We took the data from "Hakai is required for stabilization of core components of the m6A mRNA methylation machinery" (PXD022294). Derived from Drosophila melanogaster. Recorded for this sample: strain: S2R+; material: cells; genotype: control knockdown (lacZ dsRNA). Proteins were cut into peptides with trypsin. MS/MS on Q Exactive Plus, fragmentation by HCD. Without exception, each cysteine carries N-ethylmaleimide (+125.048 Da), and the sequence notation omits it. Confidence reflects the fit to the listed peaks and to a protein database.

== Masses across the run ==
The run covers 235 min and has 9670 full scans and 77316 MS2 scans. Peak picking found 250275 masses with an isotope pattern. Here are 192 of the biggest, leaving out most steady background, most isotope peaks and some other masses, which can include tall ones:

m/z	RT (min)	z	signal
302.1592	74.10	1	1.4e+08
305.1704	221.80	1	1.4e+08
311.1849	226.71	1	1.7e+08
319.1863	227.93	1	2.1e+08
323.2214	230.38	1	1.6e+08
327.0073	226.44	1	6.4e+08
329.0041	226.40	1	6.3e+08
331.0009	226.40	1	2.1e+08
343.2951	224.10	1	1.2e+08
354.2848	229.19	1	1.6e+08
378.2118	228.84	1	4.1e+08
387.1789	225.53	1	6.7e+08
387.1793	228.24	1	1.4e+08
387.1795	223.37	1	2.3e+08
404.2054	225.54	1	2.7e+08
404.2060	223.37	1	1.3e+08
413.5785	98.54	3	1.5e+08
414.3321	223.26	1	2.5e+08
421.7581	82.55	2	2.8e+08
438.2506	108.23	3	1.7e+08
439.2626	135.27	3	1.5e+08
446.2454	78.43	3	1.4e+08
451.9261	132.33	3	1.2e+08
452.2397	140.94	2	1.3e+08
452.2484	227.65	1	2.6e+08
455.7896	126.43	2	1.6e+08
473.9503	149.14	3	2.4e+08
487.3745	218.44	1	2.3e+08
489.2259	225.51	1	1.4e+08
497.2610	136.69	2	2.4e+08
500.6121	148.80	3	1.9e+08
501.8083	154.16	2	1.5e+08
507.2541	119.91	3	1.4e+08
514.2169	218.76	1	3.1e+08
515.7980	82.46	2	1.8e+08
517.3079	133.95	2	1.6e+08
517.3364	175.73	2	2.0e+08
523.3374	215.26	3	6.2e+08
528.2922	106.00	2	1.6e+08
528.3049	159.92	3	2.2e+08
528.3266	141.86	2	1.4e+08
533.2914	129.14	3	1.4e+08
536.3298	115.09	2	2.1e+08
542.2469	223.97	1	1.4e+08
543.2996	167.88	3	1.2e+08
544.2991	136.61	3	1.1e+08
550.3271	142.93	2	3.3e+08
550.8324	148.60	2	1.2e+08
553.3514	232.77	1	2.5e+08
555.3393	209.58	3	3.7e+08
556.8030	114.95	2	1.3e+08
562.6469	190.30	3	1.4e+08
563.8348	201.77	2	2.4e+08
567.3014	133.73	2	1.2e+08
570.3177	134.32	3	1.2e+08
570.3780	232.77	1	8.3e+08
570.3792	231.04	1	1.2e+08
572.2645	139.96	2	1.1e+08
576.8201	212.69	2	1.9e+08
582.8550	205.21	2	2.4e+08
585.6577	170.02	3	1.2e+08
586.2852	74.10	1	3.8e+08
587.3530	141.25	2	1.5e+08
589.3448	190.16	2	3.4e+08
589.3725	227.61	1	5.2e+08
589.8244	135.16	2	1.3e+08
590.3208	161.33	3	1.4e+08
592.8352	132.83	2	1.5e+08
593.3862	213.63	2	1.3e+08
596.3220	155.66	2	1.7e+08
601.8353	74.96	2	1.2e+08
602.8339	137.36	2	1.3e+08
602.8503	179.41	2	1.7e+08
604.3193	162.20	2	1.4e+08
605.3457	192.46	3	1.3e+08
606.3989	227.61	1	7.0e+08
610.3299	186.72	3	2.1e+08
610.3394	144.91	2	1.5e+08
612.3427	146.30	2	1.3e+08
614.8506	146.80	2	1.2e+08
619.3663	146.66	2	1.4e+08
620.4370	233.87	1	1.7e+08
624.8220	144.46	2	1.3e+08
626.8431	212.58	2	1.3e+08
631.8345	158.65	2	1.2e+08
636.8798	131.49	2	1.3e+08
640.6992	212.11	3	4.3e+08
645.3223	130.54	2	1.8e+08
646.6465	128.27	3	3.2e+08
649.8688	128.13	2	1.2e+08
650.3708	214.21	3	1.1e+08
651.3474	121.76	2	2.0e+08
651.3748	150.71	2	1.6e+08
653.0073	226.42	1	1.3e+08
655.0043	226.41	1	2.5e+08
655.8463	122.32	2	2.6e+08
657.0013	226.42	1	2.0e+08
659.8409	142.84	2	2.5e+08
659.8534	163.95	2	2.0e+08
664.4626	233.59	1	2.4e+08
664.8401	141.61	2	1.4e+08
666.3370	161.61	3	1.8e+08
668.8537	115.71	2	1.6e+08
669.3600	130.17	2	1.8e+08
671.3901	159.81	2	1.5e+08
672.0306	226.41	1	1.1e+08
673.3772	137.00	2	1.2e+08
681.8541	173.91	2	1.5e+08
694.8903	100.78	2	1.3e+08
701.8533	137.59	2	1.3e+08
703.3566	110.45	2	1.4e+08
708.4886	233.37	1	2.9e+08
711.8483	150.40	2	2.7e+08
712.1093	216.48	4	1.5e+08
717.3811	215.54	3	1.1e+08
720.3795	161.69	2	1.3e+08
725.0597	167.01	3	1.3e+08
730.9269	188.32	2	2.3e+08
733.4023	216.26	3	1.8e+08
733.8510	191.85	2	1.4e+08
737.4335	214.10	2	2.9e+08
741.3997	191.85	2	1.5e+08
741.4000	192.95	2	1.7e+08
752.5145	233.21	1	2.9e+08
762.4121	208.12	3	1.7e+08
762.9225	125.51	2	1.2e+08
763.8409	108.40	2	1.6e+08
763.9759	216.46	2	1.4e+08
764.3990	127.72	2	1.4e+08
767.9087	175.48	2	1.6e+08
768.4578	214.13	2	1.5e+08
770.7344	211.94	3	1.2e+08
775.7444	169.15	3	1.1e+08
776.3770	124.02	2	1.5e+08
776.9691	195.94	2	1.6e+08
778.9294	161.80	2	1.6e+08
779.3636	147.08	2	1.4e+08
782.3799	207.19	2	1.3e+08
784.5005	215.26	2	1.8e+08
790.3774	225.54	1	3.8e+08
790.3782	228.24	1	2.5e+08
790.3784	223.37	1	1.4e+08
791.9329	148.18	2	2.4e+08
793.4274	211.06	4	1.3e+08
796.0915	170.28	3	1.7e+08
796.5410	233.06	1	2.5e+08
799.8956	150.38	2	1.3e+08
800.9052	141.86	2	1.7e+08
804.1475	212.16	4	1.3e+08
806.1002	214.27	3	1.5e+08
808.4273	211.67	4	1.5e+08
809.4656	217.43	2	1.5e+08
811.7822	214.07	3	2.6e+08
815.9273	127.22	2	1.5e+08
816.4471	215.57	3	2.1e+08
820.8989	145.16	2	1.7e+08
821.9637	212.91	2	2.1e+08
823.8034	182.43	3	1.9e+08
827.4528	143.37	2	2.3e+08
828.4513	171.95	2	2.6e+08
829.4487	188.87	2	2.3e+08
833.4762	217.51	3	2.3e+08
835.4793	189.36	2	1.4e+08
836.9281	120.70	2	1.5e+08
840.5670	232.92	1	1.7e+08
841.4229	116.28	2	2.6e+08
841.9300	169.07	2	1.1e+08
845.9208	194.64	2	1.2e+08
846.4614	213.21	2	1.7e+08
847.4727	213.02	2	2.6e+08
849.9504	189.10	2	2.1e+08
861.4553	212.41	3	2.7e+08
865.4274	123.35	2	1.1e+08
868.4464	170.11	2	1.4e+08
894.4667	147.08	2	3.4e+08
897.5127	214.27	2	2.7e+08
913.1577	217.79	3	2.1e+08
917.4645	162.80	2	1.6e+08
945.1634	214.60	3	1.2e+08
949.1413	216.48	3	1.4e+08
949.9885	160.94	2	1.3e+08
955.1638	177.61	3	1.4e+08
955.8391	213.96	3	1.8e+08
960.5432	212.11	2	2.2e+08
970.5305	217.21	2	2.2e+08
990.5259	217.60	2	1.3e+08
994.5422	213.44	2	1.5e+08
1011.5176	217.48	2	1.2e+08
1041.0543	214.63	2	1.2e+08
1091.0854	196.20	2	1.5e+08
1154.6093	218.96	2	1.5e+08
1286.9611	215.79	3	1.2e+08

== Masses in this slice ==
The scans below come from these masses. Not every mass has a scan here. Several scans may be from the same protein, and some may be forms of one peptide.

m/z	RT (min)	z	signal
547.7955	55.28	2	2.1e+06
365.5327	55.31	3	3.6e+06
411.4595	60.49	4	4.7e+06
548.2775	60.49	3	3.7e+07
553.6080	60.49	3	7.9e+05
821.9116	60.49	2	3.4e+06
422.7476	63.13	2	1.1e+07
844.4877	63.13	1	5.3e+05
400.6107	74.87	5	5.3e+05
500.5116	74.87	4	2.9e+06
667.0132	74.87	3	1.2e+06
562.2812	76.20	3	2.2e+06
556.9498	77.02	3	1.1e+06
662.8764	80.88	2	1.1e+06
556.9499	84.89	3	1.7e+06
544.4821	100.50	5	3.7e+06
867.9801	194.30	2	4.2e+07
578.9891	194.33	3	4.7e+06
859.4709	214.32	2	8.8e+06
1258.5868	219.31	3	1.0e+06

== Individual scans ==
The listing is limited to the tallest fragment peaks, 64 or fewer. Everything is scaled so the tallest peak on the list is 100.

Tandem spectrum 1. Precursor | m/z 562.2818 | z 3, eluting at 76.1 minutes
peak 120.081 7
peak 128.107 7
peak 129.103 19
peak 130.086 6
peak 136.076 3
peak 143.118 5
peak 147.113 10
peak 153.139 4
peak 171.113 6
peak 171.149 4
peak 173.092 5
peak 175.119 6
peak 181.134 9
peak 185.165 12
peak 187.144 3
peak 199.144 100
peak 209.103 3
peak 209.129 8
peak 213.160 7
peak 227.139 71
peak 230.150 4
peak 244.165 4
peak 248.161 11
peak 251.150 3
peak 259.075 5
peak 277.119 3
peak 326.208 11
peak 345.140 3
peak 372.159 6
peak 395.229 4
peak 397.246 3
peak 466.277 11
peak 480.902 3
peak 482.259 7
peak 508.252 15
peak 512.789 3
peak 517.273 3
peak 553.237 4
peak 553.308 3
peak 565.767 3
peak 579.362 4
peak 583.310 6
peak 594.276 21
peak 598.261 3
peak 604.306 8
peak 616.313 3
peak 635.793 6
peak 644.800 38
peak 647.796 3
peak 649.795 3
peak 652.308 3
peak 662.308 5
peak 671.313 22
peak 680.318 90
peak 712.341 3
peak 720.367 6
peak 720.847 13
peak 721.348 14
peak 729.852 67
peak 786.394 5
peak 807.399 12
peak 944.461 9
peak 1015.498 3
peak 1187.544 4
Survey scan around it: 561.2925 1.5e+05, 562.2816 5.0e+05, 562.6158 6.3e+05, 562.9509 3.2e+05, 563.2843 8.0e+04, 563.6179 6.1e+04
Peak annotations: 147.11 y1+ +K, 248.16 y2+ +T, 395.23 y3+ +F, 482.26 y4+ +S, 583.31 y5+ +T, 720.37 y6+ +H, 807.40 y7+ +S, 944.46 y8+ +H, 1015.50 y9+ +A, 508.25 y9++, 565.77 y10++ +D, 1187.54 y11+ +G, 594.28 y11++, 644.80 y12++ +T, 680.32 y13++ +A, 729.85 y14++ +V, 786.39 y15++ +L, 227.14 b2+ +[Acetyl]-AL, 326.21 b3+ +V, 397.25 b4+ +A, 129.10 y1-H2O+, 130.09 y1-NH3+, 230.15 y2-H2O+, 635.79 y12-H2O++, 671.31 y13-H2O++, 720.85 y14-H2O++, 209.13 b2-H2O+, 199.14 a2+, 143.12 VA-CO internal, 171.11 VA internal, 173.09 AT internal, 185.17 LV-CO internal, 209.10 AH internal, 213.16 LV internal, 345.14 ATGD internal, 120.08 immonium F, 721.35 y14-H2O++ isotope
Call: [Acetyl]-ALVATGDAHSHTSFTK [moderate]
Source protein: Tripeptidyl-peptidase 2 (TppII, Q9V6K1), if the peptide is right

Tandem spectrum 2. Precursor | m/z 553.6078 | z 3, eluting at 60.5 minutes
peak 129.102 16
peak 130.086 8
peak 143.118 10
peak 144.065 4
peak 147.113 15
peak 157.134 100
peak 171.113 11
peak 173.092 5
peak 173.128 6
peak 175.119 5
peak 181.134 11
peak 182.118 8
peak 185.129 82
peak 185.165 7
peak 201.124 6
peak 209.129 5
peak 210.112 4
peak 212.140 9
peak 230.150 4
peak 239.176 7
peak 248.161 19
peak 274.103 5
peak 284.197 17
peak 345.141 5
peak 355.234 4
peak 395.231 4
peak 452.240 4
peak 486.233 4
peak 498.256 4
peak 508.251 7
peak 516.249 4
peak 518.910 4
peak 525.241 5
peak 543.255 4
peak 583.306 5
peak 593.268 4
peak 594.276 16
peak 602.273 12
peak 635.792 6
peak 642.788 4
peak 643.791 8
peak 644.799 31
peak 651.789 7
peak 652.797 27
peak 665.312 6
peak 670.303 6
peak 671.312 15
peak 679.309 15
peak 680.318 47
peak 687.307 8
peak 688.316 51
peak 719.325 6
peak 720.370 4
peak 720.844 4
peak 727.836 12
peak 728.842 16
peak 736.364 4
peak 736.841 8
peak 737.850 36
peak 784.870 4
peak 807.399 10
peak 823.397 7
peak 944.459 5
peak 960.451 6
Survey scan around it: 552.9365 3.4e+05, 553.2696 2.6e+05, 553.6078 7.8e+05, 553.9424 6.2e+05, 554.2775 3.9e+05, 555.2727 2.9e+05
Peak annotations: 147.11 y1+ +K, 248.16 y2+ +T, 395.23 y3+ +F, 583.31 y5+ +TS, 736.36 y6+ +H[Oxidation], 823.40 y7+ +S, 960.45 y8+ +H, 516.25 y9++ +A, 602.27 y11++ +GD, 652.80 y12++ +T, 688.32 y13++ +A, 737.85 y14++ +V, 185.13 b2+ +AL, 284.20 b3+ +V, 355.23 b4+ +A, 129.10 y1-H2O+, 130.09 y1-NH3+, 230.15 y2-H2O+, 593.27 y11-H2O++, 643.79 y12-H2O++, 679.31 y13-H2O++, 728.84 y14-H2O++, 157.13 a2+, 143.12 VA-CO internal, 171.11 VA internal, 173.09 AT internal, 274.10 TGD internal, 345.14 ATGD internal
Call: ALVATGDAHSH[Oxidation]TSFTK [very low]; else ALVATGDAH[Oxidation]SHTSFTK [very low]
Same sequence; the site is what is uncertain.
Source protein: Tripeptidyl-peptidase 2 (TppII, Q9V6K1), if the peptide is right

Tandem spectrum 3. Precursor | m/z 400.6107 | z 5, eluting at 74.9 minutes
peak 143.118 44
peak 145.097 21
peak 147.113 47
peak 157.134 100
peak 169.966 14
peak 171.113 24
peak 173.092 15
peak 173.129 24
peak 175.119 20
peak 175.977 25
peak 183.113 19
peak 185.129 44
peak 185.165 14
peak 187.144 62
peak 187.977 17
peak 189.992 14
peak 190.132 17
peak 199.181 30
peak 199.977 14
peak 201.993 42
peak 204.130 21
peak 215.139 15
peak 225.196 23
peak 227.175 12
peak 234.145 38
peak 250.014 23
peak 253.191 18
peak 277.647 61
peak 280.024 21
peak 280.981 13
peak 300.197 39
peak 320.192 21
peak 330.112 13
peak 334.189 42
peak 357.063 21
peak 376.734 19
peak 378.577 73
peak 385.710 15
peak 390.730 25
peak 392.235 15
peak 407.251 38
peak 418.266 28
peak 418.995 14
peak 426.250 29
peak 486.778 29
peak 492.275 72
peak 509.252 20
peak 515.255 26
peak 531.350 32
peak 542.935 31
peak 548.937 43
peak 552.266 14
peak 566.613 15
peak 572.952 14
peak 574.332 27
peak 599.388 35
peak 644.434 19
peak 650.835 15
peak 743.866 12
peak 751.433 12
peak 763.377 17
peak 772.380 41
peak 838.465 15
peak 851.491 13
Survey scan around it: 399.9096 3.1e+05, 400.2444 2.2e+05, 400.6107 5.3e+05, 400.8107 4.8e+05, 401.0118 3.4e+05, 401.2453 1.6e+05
Peak annotations: 147.11 y1+ +K, 751.43 y6+, 838.47 y7+ +S, 650.84 y11++, 743.87 y13++ +DA, 772.38 y14++ +G, 515.26 y14+++, 548.94 y15+++ +T, 185.13 b2+ +AL, 763.38 y14-H2O++, 157.13 a2+
Call: ALVATGDAHSHTSFTKLDK [high]
Source protein: Tripeptidyl-peptidase 2 (TppII, Q9V6K1)
Another precursor seems to contribute: RLHM[Oxidation]LLAISK [z=3] - 234.15 y2+, 407.25 b3+, 418.27 y4+, 531.35 y5+, 644.43 y6+, 851.49 b7+

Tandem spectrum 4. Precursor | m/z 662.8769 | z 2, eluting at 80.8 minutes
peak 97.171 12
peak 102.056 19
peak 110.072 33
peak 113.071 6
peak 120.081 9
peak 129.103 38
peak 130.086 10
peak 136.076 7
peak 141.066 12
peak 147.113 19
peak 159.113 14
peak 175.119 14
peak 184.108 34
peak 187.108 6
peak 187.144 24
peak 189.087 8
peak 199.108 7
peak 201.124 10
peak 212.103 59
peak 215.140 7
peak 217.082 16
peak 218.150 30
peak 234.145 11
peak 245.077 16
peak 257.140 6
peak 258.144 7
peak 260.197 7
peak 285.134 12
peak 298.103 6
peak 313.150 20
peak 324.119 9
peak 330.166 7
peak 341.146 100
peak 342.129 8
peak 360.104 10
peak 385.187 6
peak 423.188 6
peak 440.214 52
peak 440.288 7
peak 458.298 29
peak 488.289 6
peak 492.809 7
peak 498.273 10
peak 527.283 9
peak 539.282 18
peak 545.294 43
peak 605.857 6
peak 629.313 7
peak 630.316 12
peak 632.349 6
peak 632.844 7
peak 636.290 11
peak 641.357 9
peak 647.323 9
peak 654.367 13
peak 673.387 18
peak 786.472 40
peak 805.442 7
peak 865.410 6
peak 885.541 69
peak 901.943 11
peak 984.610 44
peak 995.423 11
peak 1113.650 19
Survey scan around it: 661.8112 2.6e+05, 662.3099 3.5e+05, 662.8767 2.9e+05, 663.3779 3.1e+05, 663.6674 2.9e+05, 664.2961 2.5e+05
Peak annotations: 147.11 y1+ +K, 218.15 y2+ +A, 545.29 y5+ +PTE, 673.39 y6+ +K, 786.47 y7+ +L, 885.54 y8+ +V, 984.61 y9+ +V, 492.81 y9++, 1113.65 y10+ +E, 141.07 b1+ +[Delta:H(2)C(2)]-N, 212.10 b2+ +A, 341.15 b3+ +E, 440.21 b4+ +V, 539.28 b5+ +V, 129.10 y1-H2O+, 130.09 y1-NH3+, 201.12 y2-NH3+, 330.17 y3-NH3+, 527.28 y5-H2O+, 324.12 b3-NH3+, 423.19 b4-NH3+, 113.07 a1+, 184.11 a2+, 313.15 a3+, 654.37 precursor-NH3++, 199.11 PT internal, 440.29 LKPT internal, 102.06 immonium E
Call: [Delta:H(2)C(2)]-NAEVVLKPTEAK [moderate]
Source protein: Tripeptidyl-peptidase 2 (TppII, Q9V6K1), if the peptide is right

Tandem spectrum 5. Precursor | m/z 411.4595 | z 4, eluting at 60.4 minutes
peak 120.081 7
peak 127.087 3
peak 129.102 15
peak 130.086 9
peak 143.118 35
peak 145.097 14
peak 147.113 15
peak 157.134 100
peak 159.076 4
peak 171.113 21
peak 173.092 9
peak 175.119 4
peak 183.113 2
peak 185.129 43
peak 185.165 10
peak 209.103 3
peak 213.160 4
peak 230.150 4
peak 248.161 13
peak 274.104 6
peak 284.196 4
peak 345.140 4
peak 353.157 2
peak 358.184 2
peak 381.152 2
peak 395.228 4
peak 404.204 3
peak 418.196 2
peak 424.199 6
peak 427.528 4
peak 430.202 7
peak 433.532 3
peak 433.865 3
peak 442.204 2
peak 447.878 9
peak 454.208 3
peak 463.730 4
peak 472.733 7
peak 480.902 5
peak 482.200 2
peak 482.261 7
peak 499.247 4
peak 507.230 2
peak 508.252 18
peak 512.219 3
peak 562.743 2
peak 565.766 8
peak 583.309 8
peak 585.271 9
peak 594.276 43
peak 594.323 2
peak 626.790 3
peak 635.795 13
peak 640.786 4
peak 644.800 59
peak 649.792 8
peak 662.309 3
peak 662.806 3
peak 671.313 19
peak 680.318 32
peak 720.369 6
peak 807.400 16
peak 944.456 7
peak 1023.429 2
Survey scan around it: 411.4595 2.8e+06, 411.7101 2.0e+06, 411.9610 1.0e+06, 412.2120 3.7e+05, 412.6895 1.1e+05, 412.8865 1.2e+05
Against scan 3, this peptide measures about 356.21 Da lighter. Shared peaks include that scan's b2+ and y1+. Shifted by that mass, divided by the ion's charge: scan 3's y6+ to 395.23 (y3+ here), y7+ to 482.26 (y4+ here), y11++ to 472.73 (y8++ here), y13++ to 565.77 (y10++ here), y14++ to 594.28 (y11++ here).
Peak annotations: 147.11 y1+ +K, 248.16 y2+ +T, 395.23 y3+ +F, 482.26 y4+ +S, 583.31 y5+ +T, 720.37 y6+ +H, 807.40 y7+ +S, 404.20 y7++, 944.46 y8+ +H, 472.73 y8++, 508.25 y9++ +A, 565.77 y10++ +D, 594.28 y11++ +G, 644.80 y12++ +T, 430.20 y12+++, 680.32 y13++ +A, 185.13 b2+ +AL, 284.20 b3+ +V, 129.10 y1-H2O+, 130.09 y1-NH3+, 230.15 y2-H2O+, 463.73 y8-H2O++, 499.25 y9-H2O++, 585.27 y11-H2O++, 635.80 y12-H2O++, 671.31 y13-H2O++, 157.13 a2+, 143.12 VA-CO internal, 145.10 AT-CO internal, 159.08 TG internal, 171.11 VA internal, 173.09 AT internal, 185.17 LV-CO internal, 209.10 AH internal, 213.16 LV internal, 274.10 TGD internal, 345.14 ATGD internal, 381.15 GDAH internal, 120.08 immonium F
Call: ALVATGDAHSHTSFTK [very high]
Source protein: Tripeptidyl-peptidase 2 (TppII, Q9V6K1)

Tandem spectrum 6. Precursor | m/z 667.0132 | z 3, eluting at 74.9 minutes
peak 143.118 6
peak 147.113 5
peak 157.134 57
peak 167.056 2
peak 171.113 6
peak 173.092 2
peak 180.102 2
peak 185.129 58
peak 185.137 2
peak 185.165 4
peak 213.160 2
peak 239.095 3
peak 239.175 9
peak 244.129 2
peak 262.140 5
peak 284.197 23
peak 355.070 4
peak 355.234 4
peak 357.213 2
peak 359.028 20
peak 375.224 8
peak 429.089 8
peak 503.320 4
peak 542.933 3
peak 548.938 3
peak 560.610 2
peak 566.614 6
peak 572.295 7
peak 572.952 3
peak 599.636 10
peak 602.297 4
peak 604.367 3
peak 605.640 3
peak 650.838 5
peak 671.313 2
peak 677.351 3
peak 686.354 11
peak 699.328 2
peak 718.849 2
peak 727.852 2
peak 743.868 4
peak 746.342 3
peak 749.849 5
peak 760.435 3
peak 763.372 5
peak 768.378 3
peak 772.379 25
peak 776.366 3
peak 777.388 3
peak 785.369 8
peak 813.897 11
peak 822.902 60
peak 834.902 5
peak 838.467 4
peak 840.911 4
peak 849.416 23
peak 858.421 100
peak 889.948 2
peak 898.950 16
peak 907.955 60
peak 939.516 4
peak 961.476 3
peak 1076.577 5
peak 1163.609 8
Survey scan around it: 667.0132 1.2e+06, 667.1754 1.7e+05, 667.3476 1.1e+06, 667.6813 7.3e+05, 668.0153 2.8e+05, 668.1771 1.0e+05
Same neutral mass as scan 3, in a different charge state and at about the same time. Recurring here: scan 3's b2+, y1+, y7+, y11++, y13++ and y14++.
Peak annotations: 147.11 y1+ +K, 262.14 y2+ +D, 375.22 y3+ +L, 503.32 y4+ +K, 604.37 y5+ +T, 838.47 y7+ +SF, 939.52 y8+ +T, 1076.58 y9+ +H, 1163.61 y10+ +S, 650.84 y11++ +H, 686.35 y12++ +A, 743.87 y13++ +D, 772.38 y14++ +G, 822.90 y15++ +T, 858.42 y16++ +A, 907.96 y17++ +V, 605.64 y17+++, 185.13 b2+ +AL, 284.20 b3+ +V, 355.23 b4+ +A, 244.13 y2-H2O+, 357.21 y3-H2O+, 677.35 y12-H2O++, 763.37 y14-H2O++, 813.90 y15-H2O++, 849.42 y16-H2O++, 898.95 y17-H2O++, 157.13 a2+, 143.12 VA-CO internal, 171.11 VA internal, 173.09 AT internal, 185.17 LV-CO internal, 213.16 LV internal
Call: ALVATGDAHSHTSFTKLDK [very high]
Source protein: Tripeptidyl-peptidase 2 (TppII, Q9V6K1)

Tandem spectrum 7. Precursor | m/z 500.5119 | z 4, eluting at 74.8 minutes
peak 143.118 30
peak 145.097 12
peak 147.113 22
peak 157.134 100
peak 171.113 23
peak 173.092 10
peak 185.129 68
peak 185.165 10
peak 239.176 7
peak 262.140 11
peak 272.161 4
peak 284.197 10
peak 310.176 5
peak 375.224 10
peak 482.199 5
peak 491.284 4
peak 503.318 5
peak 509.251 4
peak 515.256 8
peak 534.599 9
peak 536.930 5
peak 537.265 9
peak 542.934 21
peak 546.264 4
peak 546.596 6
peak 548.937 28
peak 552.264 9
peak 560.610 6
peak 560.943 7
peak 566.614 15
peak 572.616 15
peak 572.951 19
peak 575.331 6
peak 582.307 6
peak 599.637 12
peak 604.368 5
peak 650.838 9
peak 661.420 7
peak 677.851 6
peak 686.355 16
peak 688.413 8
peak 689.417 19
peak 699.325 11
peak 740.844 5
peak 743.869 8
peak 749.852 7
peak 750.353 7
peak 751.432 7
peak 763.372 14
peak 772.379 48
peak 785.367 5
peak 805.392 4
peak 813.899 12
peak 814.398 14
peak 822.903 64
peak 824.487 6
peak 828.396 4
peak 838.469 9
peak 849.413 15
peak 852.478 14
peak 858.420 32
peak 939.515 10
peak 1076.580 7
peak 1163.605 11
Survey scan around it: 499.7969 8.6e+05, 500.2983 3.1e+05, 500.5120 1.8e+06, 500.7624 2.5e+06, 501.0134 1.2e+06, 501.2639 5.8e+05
Same neutral mass as scan 6, at another charge and at about the same time. Recurring here: scan 6's y9+, y10+, y11++, y12++, y13++, y14++, y15++ and y16++.
Peak annotations: 147.11 y1+ +K, 262.14 y2+ +D, 375.22 y3+ +L, 503.32 y4+ +K, 604.37 y5+ +T, 751.43 y6+ +F, 838.47 y7+ +S, 939.52 y8+ +T, 1076.58 y9+ +H, 1163.61 y10+ +S, 582.31 y10++, 650.84 y11++ +H, 686.36 y12++ +A, 743.87 y13++ +D, 772.38 y14++ +G, 515.26 y14+++, 822.90 y15++ +T, 548.94 y15+++, 858.42 y16++ +A, 572.62 y16+++, 185.13 b2+ +AL, 284.20 b3+ +V, 763.37 y14-H2O++, 813.90 y15-H2O++, 849.41 y16-H2O++, 157.13 a2+, 143.12 VA-CO internal, 145.10 AT-CO internal, 171.11 VA internal, 173.09 AT internal, 272.16 VAT internal, 572.95 y16+++ isotope, 814.40 y15-H2O++ isotope
Call: ALVATGDAHSHTSFTKLDK [very high]
Source protein: Tripeptidyl-peptidase 2 (TppII, Q9V6K1)

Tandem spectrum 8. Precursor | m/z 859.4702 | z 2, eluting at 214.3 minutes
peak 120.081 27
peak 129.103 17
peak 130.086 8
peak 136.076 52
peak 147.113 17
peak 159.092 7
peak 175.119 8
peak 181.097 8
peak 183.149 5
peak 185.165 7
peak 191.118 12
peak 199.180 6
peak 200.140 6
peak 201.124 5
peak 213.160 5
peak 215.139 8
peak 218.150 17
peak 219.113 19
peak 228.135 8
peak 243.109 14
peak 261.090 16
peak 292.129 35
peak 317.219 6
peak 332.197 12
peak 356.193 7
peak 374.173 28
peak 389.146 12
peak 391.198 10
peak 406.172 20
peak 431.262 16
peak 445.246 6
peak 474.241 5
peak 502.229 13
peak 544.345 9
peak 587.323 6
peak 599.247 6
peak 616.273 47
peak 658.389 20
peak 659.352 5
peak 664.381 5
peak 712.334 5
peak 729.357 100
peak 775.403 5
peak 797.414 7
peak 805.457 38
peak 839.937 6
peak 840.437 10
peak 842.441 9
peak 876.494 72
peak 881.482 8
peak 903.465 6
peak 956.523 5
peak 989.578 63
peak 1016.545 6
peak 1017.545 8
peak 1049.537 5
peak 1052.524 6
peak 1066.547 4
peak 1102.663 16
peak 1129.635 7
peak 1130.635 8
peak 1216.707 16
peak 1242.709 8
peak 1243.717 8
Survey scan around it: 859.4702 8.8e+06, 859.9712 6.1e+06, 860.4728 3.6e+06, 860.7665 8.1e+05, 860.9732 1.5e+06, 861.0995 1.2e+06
Peak annotations: 147.11 y1+ +K, 218.15 y2+ +A, 317.22 y3+ +V, 431.26 y4+ +N, 544.35 y5+ +L, 658.39 y6+ +N, 805.46 y7+ +F, 876.49 y8+ +A, 989.58 y9+ +L, 1102.66 y10+ +L, 1216.71 y11+ +N, 374.17 b3+ +[Gln->pyro-Glu]-QVY, 502.23 b4+ +Q, 616.27 b5+ +N, 729.36 b6+ +L, 842.44 b7+ +L, 129.10 y1-H2O+, 130.09 y1-NH3+, 200.14 y2-H2O+, 201.12 y2-NH3+, 599.25 b5-NH3+, 712.33 b6-NH3+, 191.12 AF-CO internal, 219.11 AF internal, 228.14 NL internal, 243.11 QN internal, 292.13 YQ internal, 332.20 LAF internal, 356.19 QNL internal, 391.20 VYQ internal, 406.17 YQN internal, 120.08 immonium F, 136.08 immonium Y
Call: [Gln->pyro-Glu]-QVYQNLLAFNLNVAK [very high]
Source protein: Tripeptidyl-peptidase 2 (TppII, Q9V6K1)

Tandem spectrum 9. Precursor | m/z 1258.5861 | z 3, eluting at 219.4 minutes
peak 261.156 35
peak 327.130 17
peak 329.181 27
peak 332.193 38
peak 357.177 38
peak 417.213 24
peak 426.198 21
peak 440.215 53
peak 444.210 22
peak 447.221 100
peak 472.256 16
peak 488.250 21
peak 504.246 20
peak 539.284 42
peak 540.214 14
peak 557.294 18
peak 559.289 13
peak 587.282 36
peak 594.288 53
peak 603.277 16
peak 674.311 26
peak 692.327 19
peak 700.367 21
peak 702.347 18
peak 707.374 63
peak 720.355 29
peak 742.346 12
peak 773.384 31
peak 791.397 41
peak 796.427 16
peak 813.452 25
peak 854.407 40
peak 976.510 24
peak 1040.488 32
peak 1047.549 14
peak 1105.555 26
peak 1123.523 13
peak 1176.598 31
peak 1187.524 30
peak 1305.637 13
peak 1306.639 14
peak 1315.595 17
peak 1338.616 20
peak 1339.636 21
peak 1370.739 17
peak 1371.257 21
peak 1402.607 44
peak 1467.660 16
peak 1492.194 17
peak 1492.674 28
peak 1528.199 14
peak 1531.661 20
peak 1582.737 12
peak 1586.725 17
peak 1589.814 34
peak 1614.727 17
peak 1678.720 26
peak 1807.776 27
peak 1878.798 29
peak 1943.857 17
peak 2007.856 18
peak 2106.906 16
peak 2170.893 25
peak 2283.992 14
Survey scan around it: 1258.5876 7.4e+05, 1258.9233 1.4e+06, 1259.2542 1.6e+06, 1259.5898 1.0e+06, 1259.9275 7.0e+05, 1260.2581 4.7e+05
Peak annotations: 261.16 y2+ +NK, 332.19 y3+ +A, 447.22 y4+ +D, 594.29 y5+ +F, 707.37 y6+ +L, 854.41 y7+ +M[Oxidation], 1040.49 y8+ +W, 1187.52 y9+ +M[Oxidation], 1315.60 y10+ +Q, 1402.61 y11+ +S, 1531.66 y12+ +E, 1678.72 y13+ +F, 1807.78 y14+ +E, 1878.80 y15+ +A, 2007.86 y16+ +E, 2170.89 y17+ +Y, 2283.99 y18+ +L, 1492.19 y24++, 357.18 b4+, 444.21 b5+ +S, 557.29 b6+ +I, 720.36 b7+ +Y, 791.40 b8+ +A, 1123.52 y9-CH4SO+, 1338.62 y11-CH4SO+, 1467.66 y12-CH4SO+, 1614.73 y13-CH4SO+, 1943.86 y16-CH4SO+, 2106.91 y17-CH4SO+, 426.20 b5-H2O+, 539.28 b6-H2O+, 702.35 b7-H2O+, 773.38 b8-H2O+, 329.18 a4+, 472.26 PIFN internal, 587.28 PIFND internal, 700.37 PIFNDL internal
Call: AADVSIYAPIFNDLLYEAEFESQM[Oxidation]WM[Oxidation]LFDANK [very high]
Source protein: Tripeptidyl-peptidase 2 (TppII, Q9V6K1)

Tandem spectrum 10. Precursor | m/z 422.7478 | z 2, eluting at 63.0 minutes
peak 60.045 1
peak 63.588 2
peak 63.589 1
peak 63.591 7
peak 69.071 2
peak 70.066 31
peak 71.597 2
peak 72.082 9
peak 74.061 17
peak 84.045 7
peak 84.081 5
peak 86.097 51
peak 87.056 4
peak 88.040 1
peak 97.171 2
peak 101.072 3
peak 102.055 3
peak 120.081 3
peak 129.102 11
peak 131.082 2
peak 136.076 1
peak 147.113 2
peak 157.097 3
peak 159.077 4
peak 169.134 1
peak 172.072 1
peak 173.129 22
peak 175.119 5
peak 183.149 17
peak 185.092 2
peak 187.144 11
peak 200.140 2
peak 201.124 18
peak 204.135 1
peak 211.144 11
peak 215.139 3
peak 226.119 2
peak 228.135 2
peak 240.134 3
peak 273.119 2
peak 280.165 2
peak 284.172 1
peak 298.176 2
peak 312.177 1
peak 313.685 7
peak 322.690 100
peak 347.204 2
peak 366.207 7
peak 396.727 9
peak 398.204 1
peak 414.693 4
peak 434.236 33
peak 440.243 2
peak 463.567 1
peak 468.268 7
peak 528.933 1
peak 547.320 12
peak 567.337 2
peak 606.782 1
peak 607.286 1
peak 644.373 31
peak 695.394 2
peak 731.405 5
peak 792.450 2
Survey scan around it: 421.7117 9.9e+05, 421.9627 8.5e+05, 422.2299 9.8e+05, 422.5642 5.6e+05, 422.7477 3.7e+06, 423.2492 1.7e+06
Peak annotations: 175.12 y1+ +R, 347.20 y3+ +AT, 434.24 y4+ +S, 547.32 y5+ +L, 644.37 y6+ +P, 322.69 y6++, 731.41 y7+ +S, 366.21 y7++, 201.12 b2+ +IS, 298.18 b3+ +P, 313.69 y6-H2O++, 280.17 b3-H2O+, 173.13 a2+, 131.08 SA-CO internal, 157.10 SP-CO internal, 159.08 SA internal, 183.15 PL-CO internal, 185.09 SP internal, 211.14 PL internal, 60.05 immonium S, 70.07 immonium P, 74.06 immonium T, 86.10 immonium L/I
Call: ISPLSATR [very high]
Source protein: Tripeptidyl-peptidase 2 (TppII, Q9V6K1)

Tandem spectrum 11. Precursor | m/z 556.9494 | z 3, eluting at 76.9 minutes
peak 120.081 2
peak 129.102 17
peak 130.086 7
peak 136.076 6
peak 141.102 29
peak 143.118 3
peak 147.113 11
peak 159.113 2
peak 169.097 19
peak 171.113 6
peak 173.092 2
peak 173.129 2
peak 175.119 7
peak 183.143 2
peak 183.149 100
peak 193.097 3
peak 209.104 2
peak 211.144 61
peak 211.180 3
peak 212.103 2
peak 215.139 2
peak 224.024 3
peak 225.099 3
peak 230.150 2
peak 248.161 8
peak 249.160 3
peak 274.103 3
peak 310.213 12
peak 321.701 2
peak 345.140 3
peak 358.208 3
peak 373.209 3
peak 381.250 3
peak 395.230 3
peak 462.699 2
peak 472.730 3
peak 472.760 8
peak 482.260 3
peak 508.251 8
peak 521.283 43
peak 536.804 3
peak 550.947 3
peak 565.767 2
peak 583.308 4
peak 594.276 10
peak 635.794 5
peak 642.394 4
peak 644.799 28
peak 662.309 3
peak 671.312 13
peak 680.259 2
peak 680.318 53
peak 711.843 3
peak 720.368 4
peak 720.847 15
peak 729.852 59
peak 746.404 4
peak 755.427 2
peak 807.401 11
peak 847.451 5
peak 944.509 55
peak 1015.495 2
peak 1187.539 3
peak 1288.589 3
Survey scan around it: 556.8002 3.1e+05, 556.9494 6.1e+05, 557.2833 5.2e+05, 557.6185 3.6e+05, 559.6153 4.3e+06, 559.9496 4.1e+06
Compared with scan 5, the neutral mass is about 26.02 Da heavier. Recurring here: that scan's y6+, y7+, y8++, y9++, y10++, y11++, y12++ and y13++. Shifted by that mass: that scan's b2+ to 211.14, b3+ to 310.21.
Peak annotations: 147.11 y1+ +K, 248.16 y2+ +T, 395.23 y3+ +F, 482.26 y4+ +S, 583.31 y5+ +T, 720.37 y6+ +H, 807.40 y7+ +S, 472.73 y8++ +H, 1015.50 y9+ +A, 508.25 y9++, 565.77 y10++ +D, 1187.54 y11+ +G, 594.28 y11++, 1288.59 y12+ +T, 644.80 y12++, 680.32 y13++ +A, 729.85 y14++ +V, 211.14 b2+ +[Delta:H(2)C(2)]-AL, 310.21 b3+ +V, 381.25 b4+ +A, 129.10 y1-H2O+, 130.09 y1-NH3+, 230.15 y2-H2O+, 635.79 y12-H2O++, 671.31 y13-H2O++, 720.85 y14-H2O++, 183.15 a2+, 550.95 precursor-H2O+++, 143.12 VA-CO internal, 171.11 VA internal, 173.09 AT internal, 209.10 AH internal, 225.10 HS internal, 274.10 TGD internal, 345.14 ATGD internal, 120.08 immonium F
Call: [Delta:H(2)C(2)]-ALVATGDAHSHTSFTK [moderate]
Source protein: Tripeptidyl-peptidase 2 (TppII, Q9V6K1), if the peptide is right

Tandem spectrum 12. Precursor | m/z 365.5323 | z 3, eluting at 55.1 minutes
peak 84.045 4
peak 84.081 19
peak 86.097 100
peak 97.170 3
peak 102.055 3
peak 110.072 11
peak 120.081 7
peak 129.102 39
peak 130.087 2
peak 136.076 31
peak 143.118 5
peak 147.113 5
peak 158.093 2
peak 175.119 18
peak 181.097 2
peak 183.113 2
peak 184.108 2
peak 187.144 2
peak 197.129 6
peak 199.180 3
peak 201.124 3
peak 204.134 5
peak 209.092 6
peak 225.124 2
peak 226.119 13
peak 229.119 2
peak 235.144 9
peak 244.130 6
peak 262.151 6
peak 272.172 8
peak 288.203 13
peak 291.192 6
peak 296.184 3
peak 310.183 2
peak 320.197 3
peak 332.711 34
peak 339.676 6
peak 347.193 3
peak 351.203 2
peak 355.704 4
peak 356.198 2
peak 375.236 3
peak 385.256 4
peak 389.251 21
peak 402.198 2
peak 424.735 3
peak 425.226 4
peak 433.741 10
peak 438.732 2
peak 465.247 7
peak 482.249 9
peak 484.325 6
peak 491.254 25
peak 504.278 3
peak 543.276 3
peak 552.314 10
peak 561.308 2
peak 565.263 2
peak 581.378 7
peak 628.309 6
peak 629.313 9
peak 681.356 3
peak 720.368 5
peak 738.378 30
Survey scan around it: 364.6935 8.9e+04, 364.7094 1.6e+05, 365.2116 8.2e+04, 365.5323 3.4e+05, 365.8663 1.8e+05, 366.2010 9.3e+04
Peak annotations: 175.12 y1+ +R, 288.20 y2+ +I, 389.25 y3+ +T, 552.31 y4+ +Y, 681.36 y5+ +E, 738.38 y6+ +G, 433.74 y7++ +K, 491.25 y8++ +D, 229.12 b2+ +LD, 543.28 b5+ +KGE, 158.09 y1-NH3+, 720.37 y6-H2O+, 424.74 y7-H2O++, 425.23 y7-NH3++, 482.25 y8-H2O++, 201.12 a2+, 244.13 DK internal, 84.05 immonium E-H2O, 84.08 immonium K-NH3, 86.10 immonium L/I, 102.06 immonium E, 136.08 immonium Y
Call: LDKGEYTIR [very high]
Source protein: Tripeptidyl-peptidase 2 (TppII, Q9V6K1)

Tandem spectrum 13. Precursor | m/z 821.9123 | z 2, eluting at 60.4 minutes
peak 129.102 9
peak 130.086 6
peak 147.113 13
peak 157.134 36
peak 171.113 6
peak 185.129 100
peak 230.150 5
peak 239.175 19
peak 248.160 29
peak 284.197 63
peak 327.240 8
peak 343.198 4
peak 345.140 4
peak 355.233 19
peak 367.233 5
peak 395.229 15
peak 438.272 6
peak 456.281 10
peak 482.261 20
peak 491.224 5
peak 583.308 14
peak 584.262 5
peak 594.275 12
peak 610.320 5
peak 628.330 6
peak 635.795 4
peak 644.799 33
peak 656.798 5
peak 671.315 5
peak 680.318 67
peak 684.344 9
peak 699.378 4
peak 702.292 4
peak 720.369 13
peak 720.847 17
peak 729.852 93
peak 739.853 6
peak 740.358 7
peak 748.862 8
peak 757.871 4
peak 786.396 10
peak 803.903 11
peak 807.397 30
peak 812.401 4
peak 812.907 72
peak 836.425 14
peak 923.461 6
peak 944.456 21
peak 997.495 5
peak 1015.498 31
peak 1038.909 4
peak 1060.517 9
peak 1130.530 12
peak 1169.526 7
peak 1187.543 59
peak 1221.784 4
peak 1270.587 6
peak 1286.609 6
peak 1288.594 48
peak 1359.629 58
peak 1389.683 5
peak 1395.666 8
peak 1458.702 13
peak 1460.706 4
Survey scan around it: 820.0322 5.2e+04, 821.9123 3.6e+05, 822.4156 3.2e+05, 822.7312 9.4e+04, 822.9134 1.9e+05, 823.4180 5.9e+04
The same neutral mass as scan 5, in a different charge state and at about the same time. The peaks in common include that scan's y4+, y5+, y6+, y7+, y8+, y11++, y12++ and y13++.
Peak annotations: 147.11 y1+ +K, 248.16 y2+ +T, 395.23 y3+ +F, 482.26 y4+ +S, 583.31 y5+ +T, 720.37 y6+ +H, 807.40 y7+ +S, 944.46 y8+ +H, 1015.50 y9+ +A, 1130.53 y10+ +D, 1187.54 y11+ +G, 594.28 y11++, 1288.59 y12+ +T, 644.80 y12++, 1359.63 y13+ +A, 680.32 y13++, 1458.70 y14+ +V, 729.85 y14++, 786.40 y15++ +L, 185.13 b2+ +AL, 284.20 b3+ +V, 355.23 b4+ +A, 456.28 b5+ +T, 628.33 b7+ +GD, 836.43 b9+ +AH, 923.46 b10+ +S, 1060.52 b11+ +H, 1395.67 b14+ +TSF, 748.86 b15++ +T, 129.10 y1-H2O+, 130.09 y1-NH3+, 230.15 y2-H2O+, 1169.53 y11-H2O+, 1270.59 y12-H2O+, 635.80 y12-H2O++, 671.32 y13-H2O++, 720.85 y14-H2O++, 438.27 b5-H2O+, 610.32 b7-H2O+, 739.85 b15-H2O++, 157.13 a2+, 327.24 a4+, 812.91 precursor-H2O++, 171.11 VA internal, 345.14 ATGD internal, 740.36 b15-H2O++ isotope
Call: ALVATGDAHSHTSFTK [very high]
Source protein: Tripeptidyl-peptidase 2 (TppII, Q9V6K1)

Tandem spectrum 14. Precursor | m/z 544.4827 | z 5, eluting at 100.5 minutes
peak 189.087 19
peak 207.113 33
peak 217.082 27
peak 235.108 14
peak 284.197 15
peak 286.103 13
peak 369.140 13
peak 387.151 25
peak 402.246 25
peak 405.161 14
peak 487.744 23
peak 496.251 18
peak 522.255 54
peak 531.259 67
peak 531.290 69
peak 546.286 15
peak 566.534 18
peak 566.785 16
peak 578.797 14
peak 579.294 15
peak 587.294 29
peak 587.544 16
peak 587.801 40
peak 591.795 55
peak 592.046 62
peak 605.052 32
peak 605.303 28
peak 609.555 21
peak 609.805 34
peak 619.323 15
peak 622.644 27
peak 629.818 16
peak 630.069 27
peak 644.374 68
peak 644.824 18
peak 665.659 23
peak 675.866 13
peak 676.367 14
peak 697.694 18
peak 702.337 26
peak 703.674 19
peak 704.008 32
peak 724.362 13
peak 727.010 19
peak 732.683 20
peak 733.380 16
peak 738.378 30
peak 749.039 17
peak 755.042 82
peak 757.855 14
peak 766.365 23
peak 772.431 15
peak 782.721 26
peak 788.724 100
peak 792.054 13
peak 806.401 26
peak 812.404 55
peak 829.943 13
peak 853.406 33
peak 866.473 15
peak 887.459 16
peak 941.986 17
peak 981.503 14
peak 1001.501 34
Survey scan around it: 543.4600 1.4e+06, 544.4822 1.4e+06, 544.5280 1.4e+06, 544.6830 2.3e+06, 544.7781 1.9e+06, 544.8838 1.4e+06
Against scan 7, this peptide measures about 719.36 Da heavier. The peaks in common include scan 7's b3+. Shifted by that mass, divided by the ion's charge: that scan's y1+ to 866.47 (y7+ here), y2+ to 981.50 (y8+ here), y10++ to 941.99 (y16++ here), y14+++ to 755.04 (y20+++ here), y15+++ to 788.72 (y21+++ here).
Peak annotations: 738.38 y6+, 866.47 y7+ +K, 981.50 y8+ +D, 829.94 y14++, 941.99 y16++ +SH, 697.69 y18+++ +AH, 755.04 y20+++ +GD, 788.72 y21+++ +T, 812.40 y22+++ +A, 284.20 b3+ +ALV
Call: ALVATGDAHSHTSFTKLDKGEYTIR [high]
Source protein: Tripeptidyl-peptidase 2 (TppII, Q9V6K1)
Another precursor seems to contribute: HKHSQELNSINDQLENLR [z=4] - 402.25 y3+, 531.29 y4+, 644.37 y5+, 772.43 y6+, 887.46 y7+, 1001.50 y8+

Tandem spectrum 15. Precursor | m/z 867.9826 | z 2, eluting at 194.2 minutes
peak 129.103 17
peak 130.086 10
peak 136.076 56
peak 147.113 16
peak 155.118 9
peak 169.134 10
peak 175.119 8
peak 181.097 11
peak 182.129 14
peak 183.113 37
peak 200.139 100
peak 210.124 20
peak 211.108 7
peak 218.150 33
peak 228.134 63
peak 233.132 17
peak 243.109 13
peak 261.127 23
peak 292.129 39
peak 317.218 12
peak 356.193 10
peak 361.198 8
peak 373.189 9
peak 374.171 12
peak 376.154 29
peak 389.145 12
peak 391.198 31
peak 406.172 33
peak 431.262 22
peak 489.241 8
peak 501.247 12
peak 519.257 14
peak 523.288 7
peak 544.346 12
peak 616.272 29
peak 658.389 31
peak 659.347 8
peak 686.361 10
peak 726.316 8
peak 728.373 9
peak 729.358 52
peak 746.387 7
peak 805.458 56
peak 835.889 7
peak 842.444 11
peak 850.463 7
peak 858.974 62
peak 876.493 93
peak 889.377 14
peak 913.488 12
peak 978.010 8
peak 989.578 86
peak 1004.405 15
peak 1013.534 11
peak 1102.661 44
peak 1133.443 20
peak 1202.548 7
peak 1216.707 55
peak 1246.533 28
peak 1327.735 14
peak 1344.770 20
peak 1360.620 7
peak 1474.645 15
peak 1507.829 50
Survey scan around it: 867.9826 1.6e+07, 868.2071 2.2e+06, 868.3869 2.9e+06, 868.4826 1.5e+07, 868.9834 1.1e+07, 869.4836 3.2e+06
Compared with scan 8, the neutral mass is about 17.02 Da heavier. Recurring here: that scan's y4+, y5+, y6+, y7+, y8+, y9+, y10+ and y11+. Moved by the same mass: that scan's b3+ to 391.20, b4+ to 519.26, b6+ to 746.39.
Peak annotations: 147.11 y1+ +K, 218.15 y2+ +A, 317.22 y3+ +V, 431.26 y4+ +N, 544.35 y5+ +L, 658.39 y6+ +N, 805.46 y7+ +F, 876.49 y8+ +A, 989.58 y9+ +L, 1102.66 y10+ +L, 1216.71 y11+ +N, 1344.77 y12+ +Q, 1507.83 y13+ +Y, 228.13 b2+ +QV, 391.20 b3+ +Y, 519.26 b4+ +Q, 746.39 b6+ +NL, 129.10 y1-H2O+, 130.09 y1-NH3+, 1327.74 y12-NH3+, 210.12 b2-H2O+, 211.11 b2-NH3+, 373.19 b3-H2O+, 374.17 b3-NH3+, 501.25 b4-H2O+, 616.27 b5-NH3+, 728.37 b6-H2O+, 729.36 b6-NH3+, 842.44 b7-NH3+, 200.14 a2+, 858.97 precursor-H2O++, 243.11 QN internal, 292.13 YQ internal, 356.19 QNL internal, 406.17 YQN internal, 136.08 immonium Y
Call: QVYQNLLAFNLNVAK [very high]
Source protein: Tripeptidyl-peptidase 2 (TppII, Q9V6K1)

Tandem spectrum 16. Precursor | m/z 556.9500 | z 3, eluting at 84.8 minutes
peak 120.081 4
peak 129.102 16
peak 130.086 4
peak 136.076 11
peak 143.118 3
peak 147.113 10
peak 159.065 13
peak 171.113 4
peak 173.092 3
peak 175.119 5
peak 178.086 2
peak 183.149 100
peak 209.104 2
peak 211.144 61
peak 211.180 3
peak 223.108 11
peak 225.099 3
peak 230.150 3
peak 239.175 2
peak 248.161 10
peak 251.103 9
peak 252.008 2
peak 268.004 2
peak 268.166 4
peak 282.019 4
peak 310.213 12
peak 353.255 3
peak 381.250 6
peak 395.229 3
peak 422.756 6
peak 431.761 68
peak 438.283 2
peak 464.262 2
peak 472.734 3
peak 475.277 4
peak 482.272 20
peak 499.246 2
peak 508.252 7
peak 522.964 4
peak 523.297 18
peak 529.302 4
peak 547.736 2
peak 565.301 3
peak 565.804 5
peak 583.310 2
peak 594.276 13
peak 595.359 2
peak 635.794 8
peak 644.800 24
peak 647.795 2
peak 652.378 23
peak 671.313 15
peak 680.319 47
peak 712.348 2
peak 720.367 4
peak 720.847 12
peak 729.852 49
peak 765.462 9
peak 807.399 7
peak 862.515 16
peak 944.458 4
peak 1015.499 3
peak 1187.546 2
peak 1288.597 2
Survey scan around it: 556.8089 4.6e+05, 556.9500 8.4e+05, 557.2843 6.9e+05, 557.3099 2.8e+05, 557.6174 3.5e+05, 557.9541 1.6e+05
Compared with scan 13, this peptide measures about 26.02 Da heavier. Shared peaks include scan 13's y8+, y9+, y11+, y11++, y12+, y12++, y13++ and y14++. Moved by the same mass: scan 13's b2+ to 211.14, b3+ to 310.21, b4+ to 381.25.
Peak annotations: 147.11 y1+ +K, 248.16 y2+ +T, 395.23 y3+ +F, 583.31 y5+ +TS, 720.37 y6+ +H, 807.40 y7+ +S, 944.46 y8+ +H, 472.73 y8++, 1015.50 y9+ +A, 508.25 y9++, 1187.55 y11+ +GD, 594.28 y11++, 1288.60 y12+ +T, 644.80 y12++, 680.32 y13++ +A, 729.85 y14++ +V, 211.14 b2+ +[Delta:H(2)C(2)]-AL, 310.21 b3+ +V, 381.25 b4+ +A, 129.10 y1-H2O+, 130.09 y1-NH3+, 230.15 y2-H2O+, 565.30 y5-H2O+, 499.25 y9-H2O++, 635.79 y12-H2O++, 671.31 y13-H2O++, 720.85 y14-H2O++, 183.15 a2+, 353.26 a4+, 143.12 VA-CO internal, 171.11 VA internal, 173.09 AT internal, 209.10 AH internal, 225.10 HS internal, 120.08 immonium F
Call: [Delta:H(2)C(2)]-ALVATGDAHSHTSFTK [moderate]
Source protein: Tripeptidyl-peptidase 2 (TppII, Q9V6K1), if the peptide is right

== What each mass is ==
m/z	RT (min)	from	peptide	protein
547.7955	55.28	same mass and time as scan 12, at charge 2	LDKGEYTIR	TppII
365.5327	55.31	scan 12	LDKGEYTIR	TppII
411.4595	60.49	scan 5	ALVATGDAHSHTSFTK	TppII
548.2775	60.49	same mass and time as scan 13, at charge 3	ALVATGDAHSHTSFTK	TppII
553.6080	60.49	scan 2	ALVATGDAHSH[Oxidation]TSFTK (only a guess)	TppII, if the peptide is right
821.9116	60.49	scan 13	ALVATGDAHSHTSFTK	TppII
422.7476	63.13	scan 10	ISPLSATR	TppII
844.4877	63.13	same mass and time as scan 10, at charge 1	ISPLSATR	TppII
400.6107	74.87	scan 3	ALVATGDAHSHTSFTKLDK	TppII
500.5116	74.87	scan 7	ALVATGDAHSHTSFTKLDK	TppII
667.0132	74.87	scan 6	ALVATGDAHSHTSFTKLDK	TppII
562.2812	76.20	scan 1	[Acetyl]-ALVATGDAHSHTSFTK (uncertain)	TppII, if the peptide is right
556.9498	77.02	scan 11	[Delta:H(2)C(2)]-ALVATGDAHSHTSFTK (uncertain)	TppII, if the peptide is right
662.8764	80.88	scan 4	[Delta:H(2)C(2)]-NAEVVLKPTEAK (uncertain)	TppII, if the peptide is right
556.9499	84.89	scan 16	[Delta:H(2)C(2)]-ALVATGDAHSHTSFTK (uncertain)	TppII, if the peptide is right
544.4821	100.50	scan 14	ALVATGDAHSHTSFTKLDKGEYTIR	TppII
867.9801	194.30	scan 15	QVYQNLLAFNLNVAK	TppII
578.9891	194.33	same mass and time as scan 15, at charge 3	QVYQNLLAFNLNVAK	TppII
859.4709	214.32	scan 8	[Gln->pyro-Glu]-QVYQNLLAFNLNVAK	TppII
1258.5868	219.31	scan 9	AADVSIYAPIFNDLLYEAEFESQM[Oxidation]WM[Oxidation]LFDANK	TppII

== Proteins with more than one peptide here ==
- Scans 3, 5, 6, 7, 8, 9, 10, 12, 13, 14 and 15: 7 peptides of Tripeptidyl-peptidase 2 (TppII, Q9V6K1). These scans cover residues 918-925 and 933-1004 of its 1441 residues. Scans 1, 2, 4, 11 and 16 may belong here too.